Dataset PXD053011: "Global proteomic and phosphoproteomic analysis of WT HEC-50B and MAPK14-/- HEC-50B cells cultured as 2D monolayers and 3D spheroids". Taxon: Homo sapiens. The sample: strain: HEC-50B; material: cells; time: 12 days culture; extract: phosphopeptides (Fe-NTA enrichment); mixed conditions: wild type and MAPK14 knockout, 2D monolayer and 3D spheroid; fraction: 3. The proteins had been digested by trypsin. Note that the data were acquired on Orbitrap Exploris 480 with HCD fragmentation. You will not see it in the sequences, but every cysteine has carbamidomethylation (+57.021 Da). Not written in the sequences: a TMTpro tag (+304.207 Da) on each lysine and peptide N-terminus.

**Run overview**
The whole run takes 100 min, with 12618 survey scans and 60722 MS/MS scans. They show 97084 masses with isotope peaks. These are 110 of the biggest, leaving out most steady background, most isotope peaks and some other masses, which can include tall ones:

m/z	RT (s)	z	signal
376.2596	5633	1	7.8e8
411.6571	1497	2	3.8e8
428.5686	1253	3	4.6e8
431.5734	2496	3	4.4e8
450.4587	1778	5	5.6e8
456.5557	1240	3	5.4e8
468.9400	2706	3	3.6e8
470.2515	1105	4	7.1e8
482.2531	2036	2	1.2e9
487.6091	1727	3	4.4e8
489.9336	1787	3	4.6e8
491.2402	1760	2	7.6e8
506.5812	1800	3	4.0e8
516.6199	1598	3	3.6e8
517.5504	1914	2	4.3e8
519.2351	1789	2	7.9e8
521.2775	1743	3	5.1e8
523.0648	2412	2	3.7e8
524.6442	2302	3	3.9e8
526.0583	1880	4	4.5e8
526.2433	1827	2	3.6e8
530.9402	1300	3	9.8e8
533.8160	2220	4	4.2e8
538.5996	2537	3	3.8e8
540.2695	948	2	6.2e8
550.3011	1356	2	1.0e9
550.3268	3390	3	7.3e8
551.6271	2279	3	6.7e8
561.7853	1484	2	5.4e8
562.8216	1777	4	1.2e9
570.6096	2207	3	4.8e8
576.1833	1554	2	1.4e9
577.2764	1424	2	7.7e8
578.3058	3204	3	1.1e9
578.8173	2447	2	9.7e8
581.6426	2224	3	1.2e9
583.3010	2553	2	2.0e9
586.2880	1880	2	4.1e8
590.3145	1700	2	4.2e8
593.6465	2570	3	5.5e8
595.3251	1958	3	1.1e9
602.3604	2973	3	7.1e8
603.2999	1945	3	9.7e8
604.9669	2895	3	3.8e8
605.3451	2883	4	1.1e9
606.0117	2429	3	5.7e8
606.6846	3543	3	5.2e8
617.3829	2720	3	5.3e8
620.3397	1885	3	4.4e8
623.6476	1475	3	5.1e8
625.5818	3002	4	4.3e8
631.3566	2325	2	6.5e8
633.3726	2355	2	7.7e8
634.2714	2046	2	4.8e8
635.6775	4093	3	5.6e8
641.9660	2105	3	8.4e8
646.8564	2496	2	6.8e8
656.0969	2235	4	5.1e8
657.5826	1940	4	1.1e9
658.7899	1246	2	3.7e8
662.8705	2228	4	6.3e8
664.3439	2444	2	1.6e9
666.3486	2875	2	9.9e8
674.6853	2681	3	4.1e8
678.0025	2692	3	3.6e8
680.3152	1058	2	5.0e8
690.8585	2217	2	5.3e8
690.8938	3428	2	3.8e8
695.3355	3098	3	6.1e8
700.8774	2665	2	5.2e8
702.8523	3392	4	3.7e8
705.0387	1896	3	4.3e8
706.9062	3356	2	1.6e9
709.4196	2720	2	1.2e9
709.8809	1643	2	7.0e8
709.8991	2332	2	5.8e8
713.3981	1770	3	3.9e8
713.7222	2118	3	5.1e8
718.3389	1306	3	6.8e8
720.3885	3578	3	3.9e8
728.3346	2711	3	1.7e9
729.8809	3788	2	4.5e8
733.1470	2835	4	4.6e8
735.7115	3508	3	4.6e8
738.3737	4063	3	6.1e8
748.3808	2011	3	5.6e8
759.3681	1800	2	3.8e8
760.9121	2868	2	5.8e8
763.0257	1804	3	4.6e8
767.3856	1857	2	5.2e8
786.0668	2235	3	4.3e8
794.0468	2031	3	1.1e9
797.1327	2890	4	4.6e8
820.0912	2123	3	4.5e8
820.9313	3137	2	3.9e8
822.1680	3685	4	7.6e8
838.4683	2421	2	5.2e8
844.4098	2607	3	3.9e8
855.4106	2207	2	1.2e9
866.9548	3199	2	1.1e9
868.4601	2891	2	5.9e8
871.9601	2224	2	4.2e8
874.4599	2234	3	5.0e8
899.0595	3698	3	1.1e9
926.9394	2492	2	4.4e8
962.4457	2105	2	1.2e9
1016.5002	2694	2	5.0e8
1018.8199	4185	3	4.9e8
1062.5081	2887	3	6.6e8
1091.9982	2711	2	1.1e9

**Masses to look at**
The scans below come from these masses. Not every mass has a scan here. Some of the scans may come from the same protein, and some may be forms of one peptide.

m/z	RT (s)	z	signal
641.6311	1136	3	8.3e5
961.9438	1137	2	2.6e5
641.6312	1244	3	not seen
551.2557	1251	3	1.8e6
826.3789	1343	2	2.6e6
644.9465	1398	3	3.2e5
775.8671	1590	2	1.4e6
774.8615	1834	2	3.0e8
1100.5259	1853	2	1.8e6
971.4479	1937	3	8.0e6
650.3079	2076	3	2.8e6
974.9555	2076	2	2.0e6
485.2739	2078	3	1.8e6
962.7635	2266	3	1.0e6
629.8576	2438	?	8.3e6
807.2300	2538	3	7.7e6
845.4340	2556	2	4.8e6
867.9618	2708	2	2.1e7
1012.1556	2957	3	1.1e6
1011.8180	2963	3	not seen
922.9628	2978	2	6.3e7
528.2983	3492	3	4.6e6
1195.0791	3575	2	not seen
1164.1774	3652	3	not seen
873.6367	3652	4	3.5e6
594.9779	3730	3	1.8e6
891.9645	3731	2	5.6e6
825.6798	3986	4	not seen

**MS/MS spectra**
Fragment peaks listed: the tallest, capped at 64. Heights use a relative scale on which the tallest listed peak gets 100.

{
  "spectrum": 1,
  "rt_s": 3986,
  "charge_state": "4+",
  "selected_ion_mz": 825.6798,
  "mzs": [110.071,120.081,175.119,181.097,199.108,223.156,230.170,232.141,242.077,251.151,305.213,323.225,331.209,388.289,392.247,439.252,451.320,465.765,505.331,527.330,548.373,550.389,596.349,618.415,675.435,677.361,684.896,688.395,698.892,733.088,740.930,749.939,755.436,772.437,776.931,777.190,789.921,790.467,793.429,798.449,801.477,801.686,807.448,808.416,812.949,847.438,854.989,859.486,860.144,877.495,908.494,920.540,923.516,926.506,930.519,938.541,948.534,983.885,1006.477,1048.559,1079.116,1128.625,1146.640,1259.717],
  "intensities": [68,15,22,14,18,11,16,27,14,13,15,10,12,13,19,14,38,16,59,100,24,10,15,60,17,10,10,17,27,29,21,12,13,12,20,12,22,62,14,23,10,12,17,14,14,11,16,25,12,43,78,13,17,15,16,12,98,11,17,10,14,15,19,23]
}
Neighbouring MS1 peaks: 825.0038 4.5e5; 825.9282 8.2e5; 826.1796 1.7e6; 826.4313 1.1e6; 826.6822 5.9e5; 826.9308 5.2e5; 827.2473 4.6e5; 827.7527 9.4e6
What each peak is: 175.119: y1, 232.141: y2, 331.209: y3, 527.330: y5, 1006.477: y9, 808.416: y19 3+, 392.247: b1, 505.331: b2, 618.415: b3, 675.435: b4, 790.467: b5, 877.495: b6, 948.534: b7, 1146.640: b9, 1259.717: b10, 698.892: b11 2+, 755.436: b12 2+, 596.349: y6-H3PO4, 908.494: y9-H3PO4, 789.921: y12-H3PO4 2+, 859.486: b6-H2O, 930.519: b7-H2O, 1128.625: b9-H2O, 920.540: a7, 181.097: internal PT-H2O, 199.108: internal PT, 223.156: internal LH-CO, 251.151: internal LH, 110.071: immonium H, 305.213: intact tag
First choice: SLLGDSAPTLHLNKGT(ph)PSQS(ph)PVVGR
Reliability: very high
Other candidates: none close

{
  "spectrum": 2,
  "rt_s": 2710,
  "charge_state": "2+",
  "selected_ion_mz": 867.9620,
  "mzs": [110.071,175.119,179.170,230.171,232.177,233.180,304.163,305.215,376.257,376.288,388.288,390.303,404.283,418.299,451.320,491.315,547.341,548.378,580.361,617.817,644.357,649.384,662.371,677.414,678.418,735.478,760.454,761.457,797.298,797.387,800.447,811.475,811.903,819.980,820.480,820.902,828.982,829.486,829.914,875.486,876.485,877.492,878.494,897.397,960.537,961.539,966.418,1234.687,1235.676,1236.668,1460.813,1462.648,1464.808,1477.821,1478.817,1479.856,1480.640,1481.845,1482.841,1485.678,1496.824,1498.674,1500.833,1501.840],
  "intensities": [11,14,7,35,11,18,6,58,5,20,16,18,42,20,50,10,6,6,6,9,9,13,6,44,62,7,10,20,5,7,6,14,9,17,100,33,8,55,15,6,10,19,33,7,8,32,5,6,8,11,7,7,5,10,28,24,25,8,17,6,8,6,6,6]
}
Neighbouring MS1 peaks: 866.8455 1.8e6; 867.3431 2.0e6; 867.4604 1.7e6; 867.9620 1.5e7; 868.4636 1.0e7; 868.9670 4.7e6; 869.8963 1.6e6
What each peak is: 451.320: y1, 580.361: y2, 677.414: y3, 404.283: b1, 491.315: b2, 649.384: b4, 877.492: b6, 760.454: y4-H3PO4, 875.486: y5-H3PO4, 960.537: b7-H3PO4, 376.288: a1, 305.215: intact tag
First choice: VSGTLDT(ph)PEK
Reliability: very high
Other candidates: none close

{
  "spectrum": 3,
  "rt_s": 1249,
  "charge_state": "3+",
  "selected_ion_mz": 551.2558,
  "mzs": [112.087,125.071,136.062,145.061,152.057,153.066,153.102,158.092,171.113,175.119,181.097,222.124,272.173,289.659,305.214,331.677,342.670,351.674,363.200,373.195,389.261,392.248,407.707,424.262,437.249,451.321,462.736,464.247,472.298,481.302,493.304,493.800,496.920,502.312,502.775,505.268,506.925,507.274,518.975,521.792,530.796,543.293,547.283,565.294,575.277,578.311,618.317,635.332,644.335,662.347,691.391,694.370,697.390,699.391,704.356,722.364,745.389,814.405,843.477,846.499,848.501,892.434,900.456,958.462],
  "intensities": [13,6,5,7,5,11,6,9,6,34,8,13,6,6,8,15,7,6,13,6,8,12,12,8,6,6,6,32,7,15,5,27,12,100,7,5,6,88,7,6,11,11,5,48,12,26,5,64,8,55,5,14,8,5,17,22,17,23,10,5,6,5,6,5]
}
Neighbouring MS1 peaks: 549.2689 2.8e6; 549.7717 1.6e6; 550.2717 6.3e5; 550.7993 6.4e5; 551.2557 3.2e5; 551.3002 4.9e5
What each peak is: 175.119: y1, 363.200: y3, 464.247: y4, 565.294: y5, 662.347: y6, 331.677: y6 2+, 392.248: b1, 507.274: b2, 578.311: b3, 635.332: b4, 722.364: b5, 158.092: y1-NH3, 547.283: y5-H2O, 644.335: y6-H2O, 745.389: y7-H3PO4, 373.195: y7-H3PO4 2+, 704.356: b5-H2O, 892.434: b7-H3PO4, 694.370: a5, 145.061: internal GS, 112.087: immonium R-NH3, 305.214: intact tag
First choice: SDAGSST(ph)PTTSTR
Reliability: high
Other candidates: none close

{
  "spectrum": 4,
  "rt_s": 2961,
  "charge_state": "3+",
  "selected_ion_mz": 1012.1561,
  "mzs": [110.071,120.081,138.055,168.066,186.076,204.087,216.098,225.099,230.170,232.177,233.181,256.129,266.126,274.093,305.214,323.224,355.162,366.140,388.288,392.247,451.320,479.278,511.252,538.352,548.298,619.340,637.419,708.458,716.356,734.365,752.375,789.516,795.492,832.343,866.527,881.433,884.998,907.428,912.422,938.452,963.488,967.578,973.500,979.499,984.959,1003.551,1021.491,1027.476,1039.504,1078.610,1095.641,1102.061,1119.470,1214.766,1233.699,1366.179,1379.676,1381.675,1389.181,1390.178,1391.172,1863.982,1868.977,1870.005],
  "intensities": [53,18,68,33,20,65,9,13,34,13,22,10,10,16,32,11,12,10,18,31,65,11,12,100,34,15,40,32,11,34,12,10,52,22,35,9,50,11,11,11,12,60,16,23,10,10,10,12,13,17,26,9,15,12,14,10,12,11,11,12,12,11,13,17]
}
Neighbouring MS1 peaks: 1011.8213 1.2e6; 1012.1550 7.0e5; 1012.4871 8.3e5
What each peak is: 451.320: y1, 538.352: y2, 637.419: y3, 708.458: y4, 795.492: y5, 866.527: y6, 967.578: y7, 1095.641: y8, 392.247: b1, 479.278: b2, 832.343: b5, 1078.610: y8-NH3, 548.298: b3-H3PO4, 619.340: b4-H3PO4, 734.365: b5-H3PO4, 881.433: b6-H3PO4, 938.452: b7-H3PO4, 1039.504: b8-H3PO4, 1119.470: b8-H2O, 984.959: b16-H3PO4 2+, 216.098: internal NT, 225.099: internal SH, 266.126: internal HQ, 110.071: immonium H, 120.081: immonium F, 305.214: intact tag
First choice: SSS(ph)ADFGTFNTSQSHQTASAVSK picked at isotope +1
Reliability: high
Other candidates: none close

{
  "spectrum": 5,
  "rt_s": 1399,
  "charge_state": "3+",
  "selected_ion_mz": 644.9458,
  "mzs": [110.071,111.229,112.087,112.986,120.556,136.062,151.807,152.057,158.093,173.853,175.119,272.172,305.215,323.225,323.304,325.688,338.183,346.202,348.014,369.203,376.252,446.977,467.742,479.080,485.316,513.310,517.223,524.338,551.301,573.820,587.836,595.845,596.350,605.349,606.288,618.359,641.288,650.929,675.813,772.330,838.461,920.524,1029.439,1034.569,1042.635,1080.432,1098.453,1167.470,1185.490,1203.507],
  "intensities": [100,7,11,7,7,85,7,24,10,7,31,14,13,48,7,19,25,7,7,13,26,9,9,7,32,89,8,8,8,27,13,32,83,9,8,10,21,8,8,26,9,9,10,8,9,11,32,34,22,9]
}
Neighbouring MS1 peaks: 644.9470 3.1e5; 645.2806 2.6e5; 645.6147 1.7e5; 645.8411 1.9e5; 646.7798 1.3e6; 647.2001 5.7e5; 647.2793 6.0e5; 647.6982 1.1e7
What each peak is: 175.119: y1, 338.183: y2, 641.288: y5, 772.330: y6, 1029.439: y8, 376.252: b1, 513.310: b2, 325.688: b3 2+, 369.203: b4 2+, 158.093: y1-NH3, 1098.453: y9-H3PO4, 1185.490: y10-H3PO4, 467.742: b6-H3PO4 2+, 485.316: a2, 110.071: immonium H, 112.087: immonium R-NH3, 305.215: intact tag
First choice: AHHSS(ph)QEMSSEYR
Reliability: very high
Other candidates: none close

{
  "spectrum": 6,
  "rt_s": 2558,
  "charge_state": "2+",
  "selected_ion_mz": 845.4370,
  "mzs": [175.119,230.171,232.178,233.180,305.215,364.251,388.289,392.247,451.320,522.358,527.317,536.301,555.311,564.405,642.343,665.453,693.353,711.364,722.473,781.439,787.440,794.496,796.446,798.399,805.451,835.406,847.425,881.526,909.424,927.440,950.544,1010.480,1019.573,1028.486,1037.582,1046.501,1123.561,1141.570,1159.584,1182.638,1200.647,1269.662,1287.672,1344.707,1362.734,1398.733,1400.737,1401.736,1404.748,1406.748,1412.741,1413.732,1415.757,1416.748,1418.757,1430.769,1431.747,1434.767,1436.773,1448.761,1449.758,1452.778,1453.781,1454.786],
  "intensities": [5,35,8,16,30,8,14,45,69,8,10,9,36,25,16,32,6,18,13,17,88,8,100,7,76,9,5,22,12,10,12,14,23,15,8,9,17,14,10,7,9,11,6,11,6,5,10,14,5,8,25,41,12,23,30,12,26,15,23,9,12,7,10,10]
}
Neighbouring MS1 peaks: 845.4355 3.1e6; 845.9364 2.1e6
What each peak is: 451.320: y1, 564.405: y2, 665.453: y3, 794.496: y4, 881.526: y5, 392.247: b1, 555.311: b2, 642.343: b3, 950.544: y6-H3PO4, 1037.582: y7-H3PO4, 1200.647: y8-H3PO4, 711.364: b4-H3PO4, 798.399: b5-H3PO4, 927.440: b6-H3PO4, 1028.486: b7-H3PO4, 1141.570: b8-H3PO4, 364.251: a1, 527.317: a2, 796.446: prec-H3PO4 2+, 305.215: intact tag
First choice: SYSS(ph)SETLK
Reliability: high
Other candidates: none close

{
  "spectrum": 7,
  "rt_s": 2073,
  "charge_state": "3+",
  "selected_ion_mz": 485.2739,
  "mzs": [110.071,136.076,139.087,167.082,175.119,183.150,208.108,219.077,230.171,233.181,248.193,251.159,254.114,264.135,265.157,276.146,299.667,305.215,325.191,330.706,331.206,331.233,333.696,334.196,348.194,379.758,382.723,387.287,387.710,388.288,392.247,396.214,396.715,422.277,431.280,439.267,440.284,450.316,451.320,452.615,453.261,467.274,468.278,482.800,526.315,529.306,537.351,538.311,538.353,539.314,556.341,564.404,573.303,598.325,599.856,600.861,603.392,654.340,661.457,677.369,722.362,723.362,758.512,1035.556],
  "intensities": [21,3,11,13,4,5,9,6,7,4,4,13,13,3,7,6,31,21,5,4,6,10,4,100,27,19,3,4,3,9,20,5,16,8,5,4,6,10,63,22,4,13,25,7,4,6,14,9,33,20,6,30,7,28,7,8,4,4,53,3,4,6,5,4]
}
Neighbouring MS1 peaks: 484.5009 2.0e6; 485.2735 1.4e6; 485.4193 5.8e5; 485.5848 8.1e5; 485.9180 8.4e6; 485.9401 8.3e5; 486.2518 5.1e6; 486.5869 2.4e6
What each peak is: 451.320: y1, 564.404: y2, 661.457: y3, 331.233: y3 2+, 758.512: y4, 379.758: y4 2+, 392.247: b1, 529.306: b2, 265.157: b2 2+, 482.800: y6-H3PO4 2+, 598.325: b3-H3PO4, 299.667: b3-H3PO4 2+, 348.194: b4-H3PO4 2+, 453.261: b6-H3PO4 2+, 452.615: prec-H3PO4 3+, 110.071: immonium H, 305.215: intact tag
First choice: SHS(ph)PPLK
Reliability: very high
Other candidates: none close

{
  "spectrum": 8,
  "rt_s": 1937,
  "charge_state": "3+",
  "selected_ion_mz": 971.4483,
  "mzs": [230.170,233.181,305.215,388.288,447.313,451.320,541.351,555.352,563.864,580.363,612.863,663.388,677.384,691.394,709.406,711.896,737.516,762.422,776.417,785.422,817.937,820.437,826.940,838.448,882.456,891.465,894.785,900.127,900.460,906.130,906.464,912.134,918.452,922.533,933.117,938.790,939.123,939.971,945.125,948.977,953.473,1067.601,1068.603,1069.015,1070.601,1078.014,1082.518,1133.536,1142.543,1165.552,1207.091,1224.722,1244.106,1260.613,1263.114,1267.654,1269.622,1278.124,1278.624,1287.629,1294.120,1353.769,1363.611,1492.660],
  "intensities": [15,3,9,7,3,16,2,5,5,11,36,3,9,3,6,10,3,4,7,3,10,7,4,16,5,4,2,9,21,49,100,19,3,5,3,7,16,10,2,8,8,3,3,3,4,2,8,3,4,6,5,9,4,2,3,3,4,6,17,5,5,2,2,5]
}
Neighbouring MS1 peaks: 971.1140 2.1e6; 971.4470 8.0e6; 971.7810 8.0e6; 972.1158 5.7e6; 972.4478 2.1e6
What each peak is: 451.320: y1, 580.363: y2, 709.406: y3, 838.448: y4, 953.473: y5, 1082.518: y6, 737.516: b1, 447.313: b2 2+, 555.352: b4 2+, 1224.722: b5, 612.863: b5 2+, 1353.769: b6, 677.384: b6 2+, 691.394: y3-H2O, 820.437: y4-H2O, 1165.552: y7-H3PO4, 711.896: b7-H3PO4 2+, 776.417: b8-H3PO4 2+, 938.790: prec-H3PO4 3+, 305.215: intact tag, 939.123: prec-H3PO4 3+ iso1
First choice: KRSEDES(ph)ET(ph)EDEEEK
Reliability: very high
Other candidates: none close

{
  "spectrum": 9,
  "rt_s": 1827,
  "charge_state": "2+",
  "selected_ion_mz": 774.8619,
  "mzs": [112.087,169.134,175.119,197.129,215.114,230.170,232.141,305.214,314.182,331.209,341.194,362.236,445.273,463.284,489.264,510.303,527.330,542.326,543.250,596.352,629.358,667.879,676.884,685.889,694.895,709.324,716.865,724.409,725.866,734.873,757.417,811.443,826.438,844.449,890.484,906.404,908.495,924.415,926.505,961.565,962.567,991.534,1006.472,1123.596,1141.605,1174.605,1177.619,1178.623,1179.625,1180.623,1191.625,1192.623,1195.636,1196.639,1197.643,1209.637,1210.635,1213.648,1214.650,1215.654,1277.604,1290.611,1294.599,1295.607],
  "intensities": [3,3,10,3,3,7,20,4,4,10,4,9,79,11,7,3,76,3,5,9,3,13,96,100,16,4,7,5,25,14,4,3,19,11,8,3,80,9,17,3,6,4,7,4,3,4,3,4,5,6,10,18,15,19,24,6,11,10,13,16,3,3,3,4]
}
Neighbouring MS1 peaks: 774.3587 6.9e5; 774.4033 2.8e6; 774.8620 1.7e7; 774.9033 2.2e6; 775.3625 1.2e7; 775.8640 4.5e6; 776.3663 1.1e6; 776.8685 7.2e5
Relative to scan 1, this peptide measures about 1750.98 Da lighter. The peaks in common include that scan's y1, y2, y3, y5 and y9.
What each peak is: 175.119: y1, 232.141: y2, 331.209: y3, 527.330: y5, 1006.472: y9, 362.236: b1, 543.250: b2, 215.114: y2-NH3, 314.182: y3-NH3, 510.303: y5-NH3, 596.352: y6-H3PO4, 724.409: y7-H3PO4, 811.443: y8-H3PO4, 908.495: y9-H3PO4, 445.273: b2-H3PO4, 542.326: b3-H3PO4, 629.358: b4-H3PO4, 709.324: b4-H2O, 757.417: b5-H3PO4, 924.415: b6-H3PO4, 725.866: prec-H3PO4 2+, 169.134: internal PV-CO, 197.129: internal PV, 112.087: immonium R-NH3, 305.214: intact tag
First choice: GT(ph)PSQS(ph)PVVGR
Reliability: very high
Other candidates: none close

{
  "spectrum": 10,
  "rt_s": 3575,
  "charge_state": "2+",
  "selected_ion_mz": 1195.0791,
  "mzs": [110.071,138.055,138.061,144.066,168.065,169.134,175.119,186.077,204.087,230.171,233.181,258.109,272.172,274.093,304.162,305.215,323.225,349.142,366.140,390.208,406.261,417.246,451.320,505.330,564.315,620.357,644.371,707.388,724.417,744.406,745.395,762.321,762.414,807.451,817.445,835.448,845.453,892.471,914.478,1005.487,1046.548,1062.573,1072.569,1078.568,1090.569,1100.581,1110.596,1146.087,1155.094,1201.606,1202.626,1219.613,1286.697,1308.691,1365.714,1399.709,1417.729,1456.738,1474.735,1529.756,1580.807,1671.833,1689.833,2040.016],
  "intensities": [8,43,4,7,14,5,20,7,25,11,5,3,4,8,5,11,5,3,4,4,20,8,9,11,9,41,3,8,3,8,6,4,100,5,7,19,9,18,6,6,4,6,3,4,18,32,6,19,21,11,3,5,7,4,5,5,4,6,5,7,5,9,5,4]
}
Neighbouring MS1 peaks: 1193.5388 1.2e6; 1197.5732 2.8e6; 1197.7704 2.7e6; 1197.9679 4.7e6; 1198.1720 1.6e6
What each peak is: 175.119: y1, 304.162: y2, 417.246: y3, 564.315: y4, 762.414: y6, 406.261: b1, 505.330: b2, 620.357: b3, 707.388: b4, 835.448: b5, 892.471: b6, 1090.569: b8, 1286.697: b10, 744.406: y6-H2O, 745.395: y6-NH3, 845.453: y7-H3PO4, 1005.487: y8-H3PO4, 1201.606: y10-H3PO4, 1399.709: y12-H3PO4, 817.445: b5-H2O, 1072.569: b8-H2O, 1529.756: b12-H3PO4, 807.451: a5, 1062.573: a8, 1146.087: prec-H3PO4 2+, 305.215: intact tag
First choice: TVDSQGPTPVCT(ph)PTFLER
Reliability: very high
Other candidates: none close

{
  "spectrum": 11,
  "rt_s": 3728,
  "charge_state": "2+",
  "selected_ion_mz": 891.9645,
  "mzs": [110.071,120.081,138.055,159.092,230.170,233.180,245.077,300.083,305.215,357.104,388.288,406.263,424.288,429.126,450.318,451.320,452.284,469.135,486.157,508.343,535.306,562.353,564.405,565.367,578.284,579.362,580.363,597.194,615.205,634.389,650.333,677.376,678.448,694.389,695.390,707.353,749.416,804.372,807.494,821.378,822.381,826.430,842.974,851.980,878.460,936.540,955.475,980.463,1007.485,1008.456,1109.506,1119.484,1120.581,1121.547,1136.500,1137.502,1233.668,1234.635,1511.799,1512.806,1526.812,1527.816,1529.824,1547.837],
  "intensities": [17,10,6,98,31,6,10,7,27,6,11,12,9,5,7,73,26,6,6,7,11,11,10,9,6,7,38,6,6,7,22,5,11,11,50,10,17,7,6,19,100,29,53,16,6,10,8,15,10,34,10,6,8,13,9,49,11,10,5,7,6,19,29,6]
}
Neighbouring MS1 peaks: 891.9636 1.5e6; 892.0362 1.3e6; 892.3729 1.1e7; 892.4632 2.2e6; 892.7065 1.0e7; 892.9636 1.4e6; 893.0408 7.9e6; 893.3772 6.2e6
What each peak is: 451.320: y1, 564.405: y2, 678.448: y3, 807.494: y4, 936.540: y5, 452.284: b1, 565.367: b2, 1120.581: y7-H3PO4, 1233.668: y8-H3PO4, 634.389: b3-H3PO4, 749.416: b4-H3PO4, 878.460: b5-H3PO4, 1121.547: b7-H3PO4, 1234.635: b8-H3PO4, 424.288: a1, 842.974: prec-H3PO4 2+, 120.081: immonium F, 305.215: intact tag
First choice: FLS(ph)DEENLK
Reliability: very high
Other candidates: none close

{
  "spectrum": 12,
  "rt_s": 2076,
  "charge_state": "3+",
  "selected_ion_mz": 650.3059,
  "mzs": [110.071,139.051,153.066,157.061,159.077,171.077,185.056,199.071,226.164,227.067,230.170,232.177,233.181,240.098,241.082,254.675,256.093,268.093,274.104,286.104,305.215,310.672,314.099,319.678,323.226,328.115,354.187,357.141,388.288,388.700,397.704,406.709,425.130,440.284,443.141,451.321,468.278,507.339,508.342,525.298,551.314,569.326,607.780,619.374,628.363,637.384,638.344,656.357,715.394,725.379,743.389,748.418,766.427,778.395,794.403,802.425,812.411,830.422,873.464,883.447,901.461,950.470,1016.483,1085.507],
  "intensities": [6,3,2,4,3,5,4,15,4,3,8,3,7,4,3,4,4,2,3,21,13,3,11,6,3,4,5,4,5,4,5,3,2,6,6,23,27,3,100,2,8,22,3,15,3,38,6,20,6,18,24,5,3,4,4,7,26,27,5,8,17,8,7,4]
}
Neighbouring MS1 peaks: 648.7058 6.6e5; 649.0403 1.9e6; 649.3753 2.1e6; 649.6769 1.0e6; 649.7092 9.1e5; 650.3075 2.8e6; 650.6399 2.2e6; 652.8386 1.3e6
What each peak is: 451.321: y1, 226.164: y1 2+, 508.342: y2, 254.675: y2 2+, 637.384: y3, 766.427: y4, 468.278: b1, 569.326: b2, 656.357: b3, 743.389: b4, 830.422: b5, 901.461: b6, 1016.483: b7, 619.374: y3-H2O, 748.418: y4-H2O, 950.470: y6-H3PO4, 551.314: b2-H2O, 638.344: b3-H2O, 725.379: b4-H2O, 812.411: b5-H2O, 883.447: b6-H2O, 1085.507: b8-H3PO4, 440.284: a1, 628.363: a3, 715.394: a4, 802.425: a5, 873.464: a6, 159.077: internal SA, 256.093: internal SAD-H2O, 274.104: internal SAD, 305.215: intact tag
First choice: YTSSSADS(ph)EEGK
Reliability: very high
Other candidates: none close

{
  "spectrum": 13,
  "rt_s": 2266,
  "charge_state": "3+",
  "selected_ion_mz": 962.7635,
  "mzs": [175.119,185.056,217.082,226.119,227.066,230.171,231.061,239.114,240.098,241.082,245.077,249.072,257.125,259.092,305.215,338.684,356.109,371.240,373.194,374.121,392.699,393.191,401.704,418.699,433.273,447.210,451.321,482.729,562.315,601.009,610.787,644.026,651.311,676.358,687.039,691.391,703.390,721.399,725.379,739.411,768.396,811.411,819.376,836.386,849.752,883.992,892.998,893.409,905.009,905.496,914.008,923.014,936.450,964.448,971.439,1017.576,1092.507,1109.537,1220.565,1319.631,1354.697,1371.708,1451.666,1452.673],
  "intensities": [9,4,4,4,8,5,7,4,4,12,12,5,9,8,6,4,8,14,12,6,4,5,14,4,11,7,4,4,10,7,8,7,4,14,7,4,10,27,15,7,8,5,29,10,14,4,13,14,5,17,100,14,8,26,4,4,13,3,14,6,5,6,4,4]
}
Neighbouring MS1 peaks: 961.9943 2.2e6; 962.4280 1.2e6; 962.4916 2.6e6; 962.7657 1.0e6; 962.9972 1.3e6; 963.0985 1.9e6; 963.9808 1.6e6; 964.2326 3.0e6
What each peak is: 175.119: y1, 371.240: y3, 819.376: y7, 433.273: b1, 562.315: b2, 676.358: b3, 836.386: b4, 893.409: b5, 964.448: b6, 1092.507: b7, 1220.565: b8, 1319.631: b9, 721.399: y7-H3PO4, 936.450: a6, 226.119: internal PAG, 257.125: internal GAQ, 305.215: intact tag
First choice: QENCGAQQVPAGPGTST(ph)PPSS(ph)PVR
Reliability: low
Other candidates: QENCGAQQVPAGPGTS(ph)TPPSS(ph)PVR, very low; QENCGAQQVPAGPGT(ph)STPPSS(ph)PVR, very low; QENCGAQQVPAGPGTST(ph)PPS(ph)SPVR, very low
The site of the modification is ambiguous.

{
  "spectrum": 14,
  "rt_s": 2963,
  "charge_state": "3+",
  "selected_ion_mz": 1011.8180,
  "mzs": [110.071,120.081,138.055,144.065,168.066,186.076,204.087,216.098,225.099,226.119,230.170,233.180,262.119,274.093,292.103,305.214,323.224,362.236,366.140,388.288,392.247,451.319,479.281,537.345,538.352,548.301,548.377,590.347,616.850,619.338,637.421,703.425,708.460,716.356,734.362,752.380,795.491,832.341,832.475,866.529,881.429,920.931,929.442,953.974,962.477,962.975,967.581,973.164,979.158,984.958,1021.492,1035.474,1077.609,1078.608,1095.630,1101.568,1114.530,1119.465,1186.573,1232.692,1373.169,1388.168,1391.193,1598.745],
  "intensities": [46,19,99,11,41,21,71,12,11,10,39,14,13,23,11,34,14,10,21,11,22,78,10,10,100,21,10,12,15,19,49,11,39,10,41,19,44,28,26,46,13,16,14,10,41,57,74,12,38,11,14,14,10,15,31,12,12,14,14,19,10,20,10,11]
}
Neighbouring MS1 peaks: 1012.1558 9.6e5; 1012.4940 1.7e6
What each peak is: 451.319: y1, 538.352: y2, 637.421: y3, 708.460: y4, 795.491: y5, 866.529: y6, 967.581: y7, 1095.630: y8, 1232.692: y9, 616.850: y9 2+, 1101.568: y18 2+, 392.247: b1, 479.281: b2, 832.341: b5, 1078.608: y8-NH3, 548.301: b3-H3PO4, 619.338: b4-H3PO4, 734.362: b5-H3PO4, 881.429: b6-H3PO4, 1119.465: b8-H2O, 1186.573: b9-H3PO4, 920.931: b15-H3PO4 2+, 984.958: b16-H3PO4 2+, 1035.474: b17-H3PO4 2+, 979.158: prec-H3PO4 3+, 216.098: internal NT, 225.099: internal SH, 262.119: internal FN, 110.071: immonium H, 120.081: immonium F, 305.214: intact tag
First choice: SSS(ph)ADFGTFNTSQSHQTASAVSK
Reliability: high
Other candidates: SS(ph)SADFGTFNTSQSHQTASAVSK, very low
The site of the modification is ambiguous.

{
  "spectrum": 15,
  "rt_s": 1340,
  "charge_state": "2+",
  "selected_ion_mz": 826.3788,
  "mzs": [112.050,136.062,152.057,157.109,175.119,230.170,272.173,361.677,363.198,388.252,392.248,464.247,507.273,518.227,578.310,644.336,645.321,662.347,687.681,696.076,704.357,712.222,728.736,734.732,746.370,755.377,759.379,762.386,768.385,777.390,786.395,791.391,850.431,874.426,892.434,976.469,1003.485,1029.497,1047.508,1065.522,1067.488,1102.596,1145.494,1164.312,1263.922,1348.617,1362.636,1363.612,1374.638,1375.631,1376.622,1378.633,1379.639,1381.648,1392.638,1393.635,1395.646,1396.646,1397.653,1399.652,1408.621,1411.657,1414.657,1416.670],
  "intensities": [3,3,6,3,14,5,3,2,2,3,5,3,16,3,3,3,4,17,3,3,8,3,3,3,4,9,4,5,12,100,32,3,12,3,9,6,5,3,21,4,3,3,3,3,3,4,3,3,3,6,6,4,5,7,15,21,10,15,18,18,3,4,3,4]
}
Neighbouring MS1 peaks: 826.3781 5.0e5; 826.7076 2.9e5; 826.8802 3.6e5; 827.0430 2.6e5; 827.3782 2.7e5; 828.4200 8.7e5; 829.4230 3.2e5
The same neutral mass as scan 3, at another charge, but 2 min later. A modification may sit on another residue here, which would move the fragments between the two sites. Recurring here: scan 3's b1, b2, b3, y1, y3, y4 and y6.
What each peak is: 175.119: y1, 363.198: y3, 464.247: y4, 662.347: y6, 850.431: y8, 1145.494: y11, 392.248: b1, 507.273: b2, 578.310: b3, 157.109: y1-H2O, 644.336: y6-H2O, 645.321: y6-NH3, 746.370: y7-NH3, 976.469: y10-H3PO4, 1047.508: y11-H3PO4, 704.357: b5-H3PO4, 791.391: b6-H3PO4, 892.434: b7-H3PO4, 777.390: prec-H3PO4 2+
First choice: SDAGS(ph)STPTTSTR
Reliability: high
Other candidates: none close

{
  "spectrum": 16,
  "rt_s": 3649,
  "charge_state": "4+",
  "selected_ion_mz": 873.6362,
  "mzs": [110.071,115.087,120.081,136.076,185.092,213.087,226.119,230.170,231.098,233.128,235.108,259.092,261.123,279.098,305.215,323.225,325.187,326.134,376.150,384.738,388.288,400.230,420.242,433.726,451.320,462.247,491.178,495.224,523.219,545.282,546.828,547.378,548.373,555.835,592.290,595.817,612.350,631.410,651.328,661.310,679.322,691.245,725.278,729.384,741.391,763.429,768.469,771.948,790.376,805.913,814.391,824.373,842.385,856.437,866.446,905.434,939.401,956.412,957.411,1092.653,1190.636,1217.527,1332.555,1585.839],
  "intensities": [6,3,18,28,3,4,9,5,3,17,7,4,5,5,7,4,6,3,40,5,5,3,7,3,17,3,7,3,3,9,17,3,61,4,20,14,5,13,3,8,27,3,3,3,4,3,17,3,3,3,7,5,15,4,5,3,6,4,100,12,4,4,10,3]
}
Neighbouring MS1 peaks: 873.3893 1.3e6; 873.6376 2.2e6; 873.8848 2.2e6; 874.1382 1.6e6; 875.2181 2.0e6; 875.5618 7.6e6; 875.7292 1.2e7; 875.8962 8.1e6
What each peak is: 451.320: y1, 548.373: y2, 729.384: y3, 866.446: y4, 433.726: y4 2+, 1190.636: y7, 595.817: y7 2+, 790.376: y10 2+, 420.242: b1, 592.290: b3, 679.322: b4, 842.385: b5, 957.411: b6, 1217.527: b8, 1332.555: b9, 631.410: y3-H3PO4, 768.469: y4-H3PO4, 384.738: y4-H3PO4 2+, 1092.653: y7-H3PO4, 546.828: y7-H3PO4 2+, 612.350: y8-H3PO4 2+, 741.391: y10-H3PO4 2+, 805.913: y11-H3PO4 2+, 856.437: y12-H3PO4 2+, 661.310: b4-H2O, 824.373: b5-H2O, 939.401: b6-H2O, 651.328: a4, 814.391: a5, 185.092: internal DP-CO, 213.087: internal DP, 226.119: internal PQ, 231.098: internal TE, 233.128: internal PY-CO, 235.108: internal FS, 259.092: internal EE, 261.123: internal PY, 279.098: internal YD, 325.187: internal PQV, 376.150: internal YDP, 462.247: internal PQVH, 491.178: internal DPYD, 523.219: internal PYDF, 725.278: internal PYDFSD, 110.071: immonium H, 120.081: immonium F, 136.076: immonium Y, 305.215: intact tag
First choice: DGDSYDPYDFSDTEEEMPQVHT(ph)PK picked at isotope +1
Reliability: very high
Other candidates: none close

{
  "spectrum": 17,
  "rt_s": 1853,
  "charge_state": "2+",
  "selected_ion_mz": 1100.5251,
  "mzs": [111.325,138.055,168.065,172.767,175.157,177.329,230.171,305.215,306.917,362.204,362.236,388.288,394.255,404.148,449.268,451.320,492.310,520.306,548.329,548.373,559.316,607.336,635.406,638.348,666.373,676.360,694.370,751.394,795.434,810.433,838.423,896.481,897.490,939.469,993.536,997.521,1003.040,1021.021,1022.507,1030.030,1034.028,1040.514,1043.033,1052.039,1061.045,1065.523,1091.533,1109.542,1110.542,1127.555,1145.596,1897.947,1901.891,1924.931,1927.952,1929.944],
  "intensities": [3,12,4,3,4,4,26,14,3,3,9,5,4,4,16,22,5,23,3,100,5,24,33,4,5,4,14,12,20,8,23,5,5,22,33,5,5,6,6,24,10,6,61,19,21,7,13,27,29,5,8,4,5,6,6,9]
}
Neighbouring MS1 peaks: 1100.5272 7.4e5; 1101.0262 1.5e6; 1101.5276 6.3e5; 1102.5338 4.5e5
What each peak is: 451.320: y1, 548.373: y2, 635.406: y3, 795.434: y4, 896.481: y5, 993.536: y6, 362.236: b1, 449.268: b2, 520.306: b3, 607.336: b4, 694.370: b5, 751.394: b6, 838.423: b7, 939.469: b8, 1040.514: b9, 676.360: b5-H2O, 1022.507: b9-H2O, 1109.542: b10-H3PO4, 492.310: a3, 666.373: a5, 810.433: a7, 305.215: intact tag, 897.490: y5 iso1, 1110.542: b10-H3PO4 iso1
First choice: GSASSGSTTS(ph)PTCSPK
Reliability: very high
Other candidates: none close

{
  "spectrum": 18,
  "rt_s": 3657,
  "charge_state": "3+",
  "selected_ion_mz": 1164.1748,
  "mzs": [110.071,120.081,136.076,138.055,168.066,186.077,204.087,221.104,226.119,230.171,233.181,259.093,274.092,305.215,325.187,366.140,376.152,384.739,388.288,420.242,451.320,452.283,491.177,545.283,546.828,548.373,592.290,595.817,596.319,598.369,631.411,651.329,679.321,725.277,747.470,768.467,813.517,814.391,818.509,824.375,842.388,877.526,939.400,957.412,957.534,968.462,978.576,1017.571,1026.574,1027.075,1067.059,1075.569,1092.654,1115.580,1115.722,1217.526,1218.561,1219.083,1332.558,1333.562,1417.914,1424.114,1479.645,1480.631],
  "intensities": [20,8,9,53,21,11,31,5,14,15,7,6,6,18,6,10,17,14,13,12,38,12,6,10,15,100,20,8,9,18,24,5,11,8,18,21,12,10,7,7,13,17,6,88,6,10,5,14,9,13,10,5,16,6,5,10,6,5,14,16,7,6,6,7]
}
What each peak is: 451.320: y1, 548.373: y2, 595.817: y7 2+, 420.242: b1, 592.290: b3, 679.321: b4, 842.388: b5, 957.412: b6, 1217.526: b8, 1332.558: b9, 631.411: y3-H3PO4, 768.467: y4-H3PO4, 384.739: y4-H3PO4 2+, 1075.569: y6-H2O, 1092.654: y7-H3PO4, 546.828: y7-H3PO4 2+, 824.375: b5-H2O, 939.400: b6-H2O, 651.329: a4, 814.391: a5, 226.119: internal PQ, 259.093: internal EE, 325.187: internal PQV, 376.152: internal YDP, 491.177: internal DPYD, 725.277: internal PYDFSD, 110.071: immonium H, 120.081: immonium F, 136.076: immonium Y, 305.215: intact tag, 596.319: y7 2+ iso1, 1333.562: b9 iso1
First choice: DGDSYDPYDFSDTEEEMPQVHT(ph)PK
Reliability: very high
Other candidates: none close

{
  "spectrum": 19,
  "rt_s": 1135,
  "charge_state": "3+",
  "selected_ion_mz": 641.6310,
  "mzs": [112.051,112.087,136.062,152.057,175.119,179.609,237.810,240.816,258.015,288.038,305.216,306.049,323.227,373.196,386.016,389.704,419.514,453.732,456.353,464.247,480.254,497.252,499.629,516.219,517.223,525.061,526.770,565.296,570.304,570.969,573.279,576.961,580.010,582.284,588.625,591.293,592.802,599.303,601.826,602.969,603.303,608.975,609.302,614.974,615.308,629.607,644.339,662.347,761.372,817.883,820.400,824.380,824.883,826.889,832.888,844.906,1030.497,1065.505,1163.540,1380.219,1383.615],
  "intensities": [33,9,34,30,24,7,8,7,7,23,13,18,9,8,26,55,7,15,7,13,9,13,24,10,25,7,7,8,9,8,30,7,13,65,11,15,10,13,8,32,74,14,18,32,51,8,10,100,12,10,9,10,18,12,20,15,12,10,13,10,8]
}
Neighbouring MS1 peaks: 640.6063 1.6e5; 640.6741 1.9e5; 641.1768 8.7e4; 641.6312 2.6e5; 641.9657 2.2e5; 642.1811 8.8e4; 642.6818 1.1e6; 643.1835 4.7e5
Against scan 3, the neutral mass is about 271.13 Da heavier. Shared peaks include that scan's y1, y4, y5 and y6.
What each peak is: 175.119: y1, 464.247: y4, 565.296: y5, 662.347: y6, 389.704: b4 2+, 453.732: b6 2+, 497.252: b7 2+, 644.339: y6-H2O, 373.196: y7-H3PO4 2+, 761.372: b4-NH3, 582.284: b9-H3PO4 2+, 608.975: prec-H3PO4 3+, 112.087: immonium R-NH3, 305.216: intact tag
First choice: RDSDAGSST(ph)PTTSTR
Reliability: high
Other candidates: none close

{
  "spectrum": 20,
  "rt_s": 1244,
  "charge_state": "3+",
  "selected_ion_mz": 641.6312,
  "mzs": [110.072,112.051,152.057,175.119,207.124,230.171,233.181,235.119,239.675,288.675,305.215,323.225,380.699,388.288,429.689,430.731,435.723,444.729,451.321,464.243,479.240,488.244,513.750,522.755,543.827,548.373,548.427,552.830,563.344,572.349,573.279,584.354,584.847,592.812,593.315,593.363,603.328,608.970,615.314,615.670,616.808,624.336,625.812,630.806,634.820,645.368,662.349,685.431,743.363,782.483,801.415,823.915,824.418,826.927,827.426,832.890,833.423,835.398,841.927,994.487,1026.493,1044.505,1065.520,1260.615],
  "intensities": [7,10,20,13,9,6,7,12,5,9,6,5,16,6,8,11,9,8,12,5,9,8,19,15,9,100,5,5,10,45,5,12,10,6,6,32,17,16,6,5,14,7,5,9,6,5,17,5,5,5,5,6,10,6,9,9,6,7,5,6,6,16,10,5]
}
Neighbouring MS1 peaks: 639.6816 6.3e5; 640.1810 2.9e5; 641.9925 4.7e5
Same precursor as scan 19, but 2 min later. A modification may sit on another residue here, which would move the fragments between the two sites. Recurring here: scan 19's y1, y4 and y6.
What each peak is: 175.119: y1, 464.243: y4, 662.349: y6, 994.487: y10, 1065.520: y11, 288.675: b2 2+, 429.689: b4 2+, 645.368: b3-H3PO4, 380.699: b4-H3PO4 2+, 444.729: b6-H3PO4 2+, 488.244: b7-H3PO4 2+, 1260.615: b10-H3PO4, 630.806: b10-H3PO4 2+, 608.970: prec-H3PO4 3+, 305.215: intact tag
First choice: RDS(ph)DAGSSTPTTSTR
Reliability: very high
Other candidates: none close

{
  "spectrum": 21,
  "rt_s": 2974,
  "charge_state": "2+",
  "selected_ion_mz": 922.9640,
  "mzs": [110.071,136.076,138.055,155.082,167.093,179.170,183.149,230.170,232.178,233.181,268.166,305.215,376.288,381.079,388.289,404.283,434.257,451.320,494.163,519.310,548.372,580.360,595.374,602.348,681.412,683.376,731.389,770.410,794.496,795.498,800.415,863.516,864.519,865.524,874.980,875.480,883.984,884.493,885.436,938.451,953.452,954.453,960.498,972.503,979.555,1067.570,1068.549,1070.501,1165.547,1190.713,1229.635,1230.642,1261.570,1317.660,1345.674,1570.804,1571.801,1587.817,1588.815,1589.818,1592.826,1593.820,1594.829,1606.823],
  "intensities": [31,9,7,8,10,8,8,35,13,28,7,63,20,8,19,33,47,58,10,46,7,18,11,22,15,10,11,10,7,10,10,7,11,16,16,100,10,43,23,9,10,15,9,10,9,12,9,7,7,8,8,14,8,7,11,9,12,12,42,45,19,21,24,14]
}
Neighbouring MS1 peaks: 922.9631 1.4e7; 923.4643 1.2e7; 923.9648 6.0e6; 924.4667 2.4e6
What each peak is: 451.320: y1, 580.360: y2, 681.412: y3, 794.496: y4, 404.283: b1, 519.310: b2, 863.516: y5-H3PO4, 953.452: b6-H3PO4, 376.288: a1, 136.076: immonium Y, 305.215: intact tag
First choice: VDYSDS(ph)LTEK
Reliability: moderate
Other candidates: VDYS(ph)DSLTEK, very low
The site of the modification is ambiguous.

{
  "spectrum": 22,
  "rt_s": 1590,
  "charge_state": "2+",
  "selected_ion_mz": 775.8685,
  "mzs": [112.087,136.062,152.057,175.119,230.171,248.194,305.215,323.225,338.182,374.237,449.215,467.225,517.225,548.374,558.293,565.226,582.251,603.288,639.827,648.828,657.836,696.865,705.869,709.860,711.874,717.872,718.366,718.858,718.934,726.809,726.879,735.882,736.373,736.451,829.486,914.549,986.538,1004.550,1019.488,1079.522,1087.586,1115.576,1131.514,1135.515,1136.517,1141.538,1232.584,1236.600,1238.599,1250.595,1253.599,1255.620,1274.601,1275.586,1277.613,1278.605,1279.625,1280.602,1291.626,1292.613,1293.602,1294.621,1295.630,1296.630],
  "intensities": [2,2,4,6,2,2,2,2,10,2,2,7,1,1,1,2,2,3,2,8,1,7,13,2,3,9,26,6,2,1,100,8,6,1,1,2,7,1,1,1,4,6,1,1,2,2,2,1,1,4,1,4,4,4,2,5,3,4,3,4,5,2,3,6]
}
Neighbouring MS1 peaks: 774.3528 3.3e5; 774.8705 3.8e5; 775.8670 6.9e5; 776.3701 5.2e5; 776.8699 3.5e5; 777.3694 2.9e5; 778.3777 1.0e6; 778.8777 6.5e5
What each peak is: 175.119: y1, 338.182: y2, 467.225: y3, 582.251: y4, 1079.522: y9, 449.215: y3-H2O, 565.226: y4-NH3, 986.538: b7-H3PO4, 1115.576: b8-H3PO4, 558.293: b8-H3PO4 2+, 639.827: b9-H3PO4 2+, 726.879: prec-H3PO4 2+, 112.087: immonium R-NH3, 305.215: intact tag
First choice: S(ph)GGQVRDEYR
Reliability: high
Other candidates: none close

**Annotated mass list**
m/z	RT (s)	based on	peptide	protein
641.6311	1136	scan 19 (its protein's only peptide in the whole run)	RDSDAGSST(ph)PTTSTR	SMARCA4 (rests on one peptide)
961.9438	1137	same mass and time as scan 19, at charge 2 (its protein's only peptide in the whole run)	RDSDAGSST(ph)PTTSTR	SMARCA4 (rests on one peptide)
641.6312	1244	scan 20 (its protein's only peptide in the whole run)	RDS(ph)DAGSSTPTTSTR	SMARCA4 (rests on one peptide)
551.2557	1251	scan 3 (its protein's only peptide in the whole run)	SDAGSST(ph)PTTSTR	SMARCA4 (rests on one peptide)
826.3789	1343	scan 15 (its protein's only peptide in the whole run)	SDAGS(ph)STPTTSTR	SMARCA4 (rests on one peptide)
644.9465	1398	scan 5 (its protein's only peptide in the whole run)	AHHSS(ph)QEMSSEYR	PCYT2 (rests on one peptide)
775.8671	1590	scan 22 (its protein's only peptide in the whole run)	S(ph)GGQVRDEYR	NCBP2 (rests on one peptide)
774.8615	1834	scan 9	GT(ph)PSQS(ph)PVVGR	AGFG1
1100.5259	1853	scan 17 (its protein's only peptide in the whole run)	GSASSGSTTS(ph)PTCSPK	SAMD14 (rests on one peptide)
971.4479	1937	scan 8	KRSEDES(ph)ET(ph)EDEEEK	MCM3
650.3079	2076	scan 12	YTSSSADS(ph)EEGK	TENM4
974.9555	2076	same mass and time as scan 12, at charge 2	YTSSSADS(ph)EEGK	TENM4
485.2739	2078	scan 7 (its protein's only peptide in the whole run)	SHS(ph)PPLK	PRUNE1 (rests on one peptide)
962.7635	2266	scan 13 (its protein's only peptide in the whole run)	QENCGAQQVPAGPGTST(ph)PPSS(ph)PVR (site uncertain)	DUS3L (rests on one peptide)
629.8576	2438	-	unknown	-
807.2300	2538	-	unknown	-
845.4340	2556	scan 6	SYSS(ph)SETLK	TENM4 (or a close relative)
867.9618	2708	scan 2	VSGTLDT(ph)PEK	NIFK
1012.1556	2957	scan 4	SSS(ph)ADFGTFNTSQSHQTASAVSK picked at isotope +1	AGFG1
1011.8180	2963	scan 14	SSS(ph)ADFGTFNTSQSHQTASAVSK (site uncertain)	AGFG1
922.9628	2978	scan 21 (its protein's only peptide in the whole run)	VDYSDS(ph)LTEK (site uncertain)	SMARCA4 (rests on one peptide)
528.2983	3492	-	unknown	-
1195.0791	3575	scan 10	TVDSQGPTPVCT(ph)PTFLER	NIFK
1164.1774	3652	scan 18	DGDSYDPYDFSDTEEEMPQVHT(ph)PK	MCM3
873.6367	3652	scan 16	DGDSYDPYDFSDTEEEMPQVHT(ph)PK picked at isotope +1	MCM3
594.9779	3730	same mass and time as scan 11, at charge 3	FLS(ph)DEENLK	PTS
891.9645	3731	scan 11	FLS(ph)DEENLK	PTS
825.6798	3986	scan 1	SLLGDSAPTLHLNKGT(ph)PSQS(ph)PVVGR	AGFG1

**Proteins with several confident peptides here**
- Scans 1, 4, 9 and 14: 3 peptides of Arf-GAP domain and FG repeat-containing protein 1 (AGFG1, P52594). These scans cover residues 162-186 and 291-313 of its 562 residues.
- Scans 2 and 10: 2 peptides of MKI67 FHA domain-interacting nucleolar phosphoprotein (NIFK, Q9BYG3). These scans cover residues 217-244 of its 293 residues.
- Scans 3, 15, 19, 20 and 21: 3 peptides of SWI/SNF-related matrix-associated actin-dependent regulator of chromatin subfamily A member 4 (SMARCA4, P51532). These scans cover residues 1377-1386 and 1415-1429 of its 1647 residues.
- Scans 6 and 12: 2 peptides of Teneurin-4 (TENM4, Q6N022). These scans cover residues 22-33 and 38-46 of its 2769 residues. 1 of the peptides could also come from a close relative.
- Scans 8, 16 and 18: 2 peptides of DNA replication licensing factor MCM3 (MCM3, P25205). These scans cover residues 666-680 and 701-724 of its 808 residues.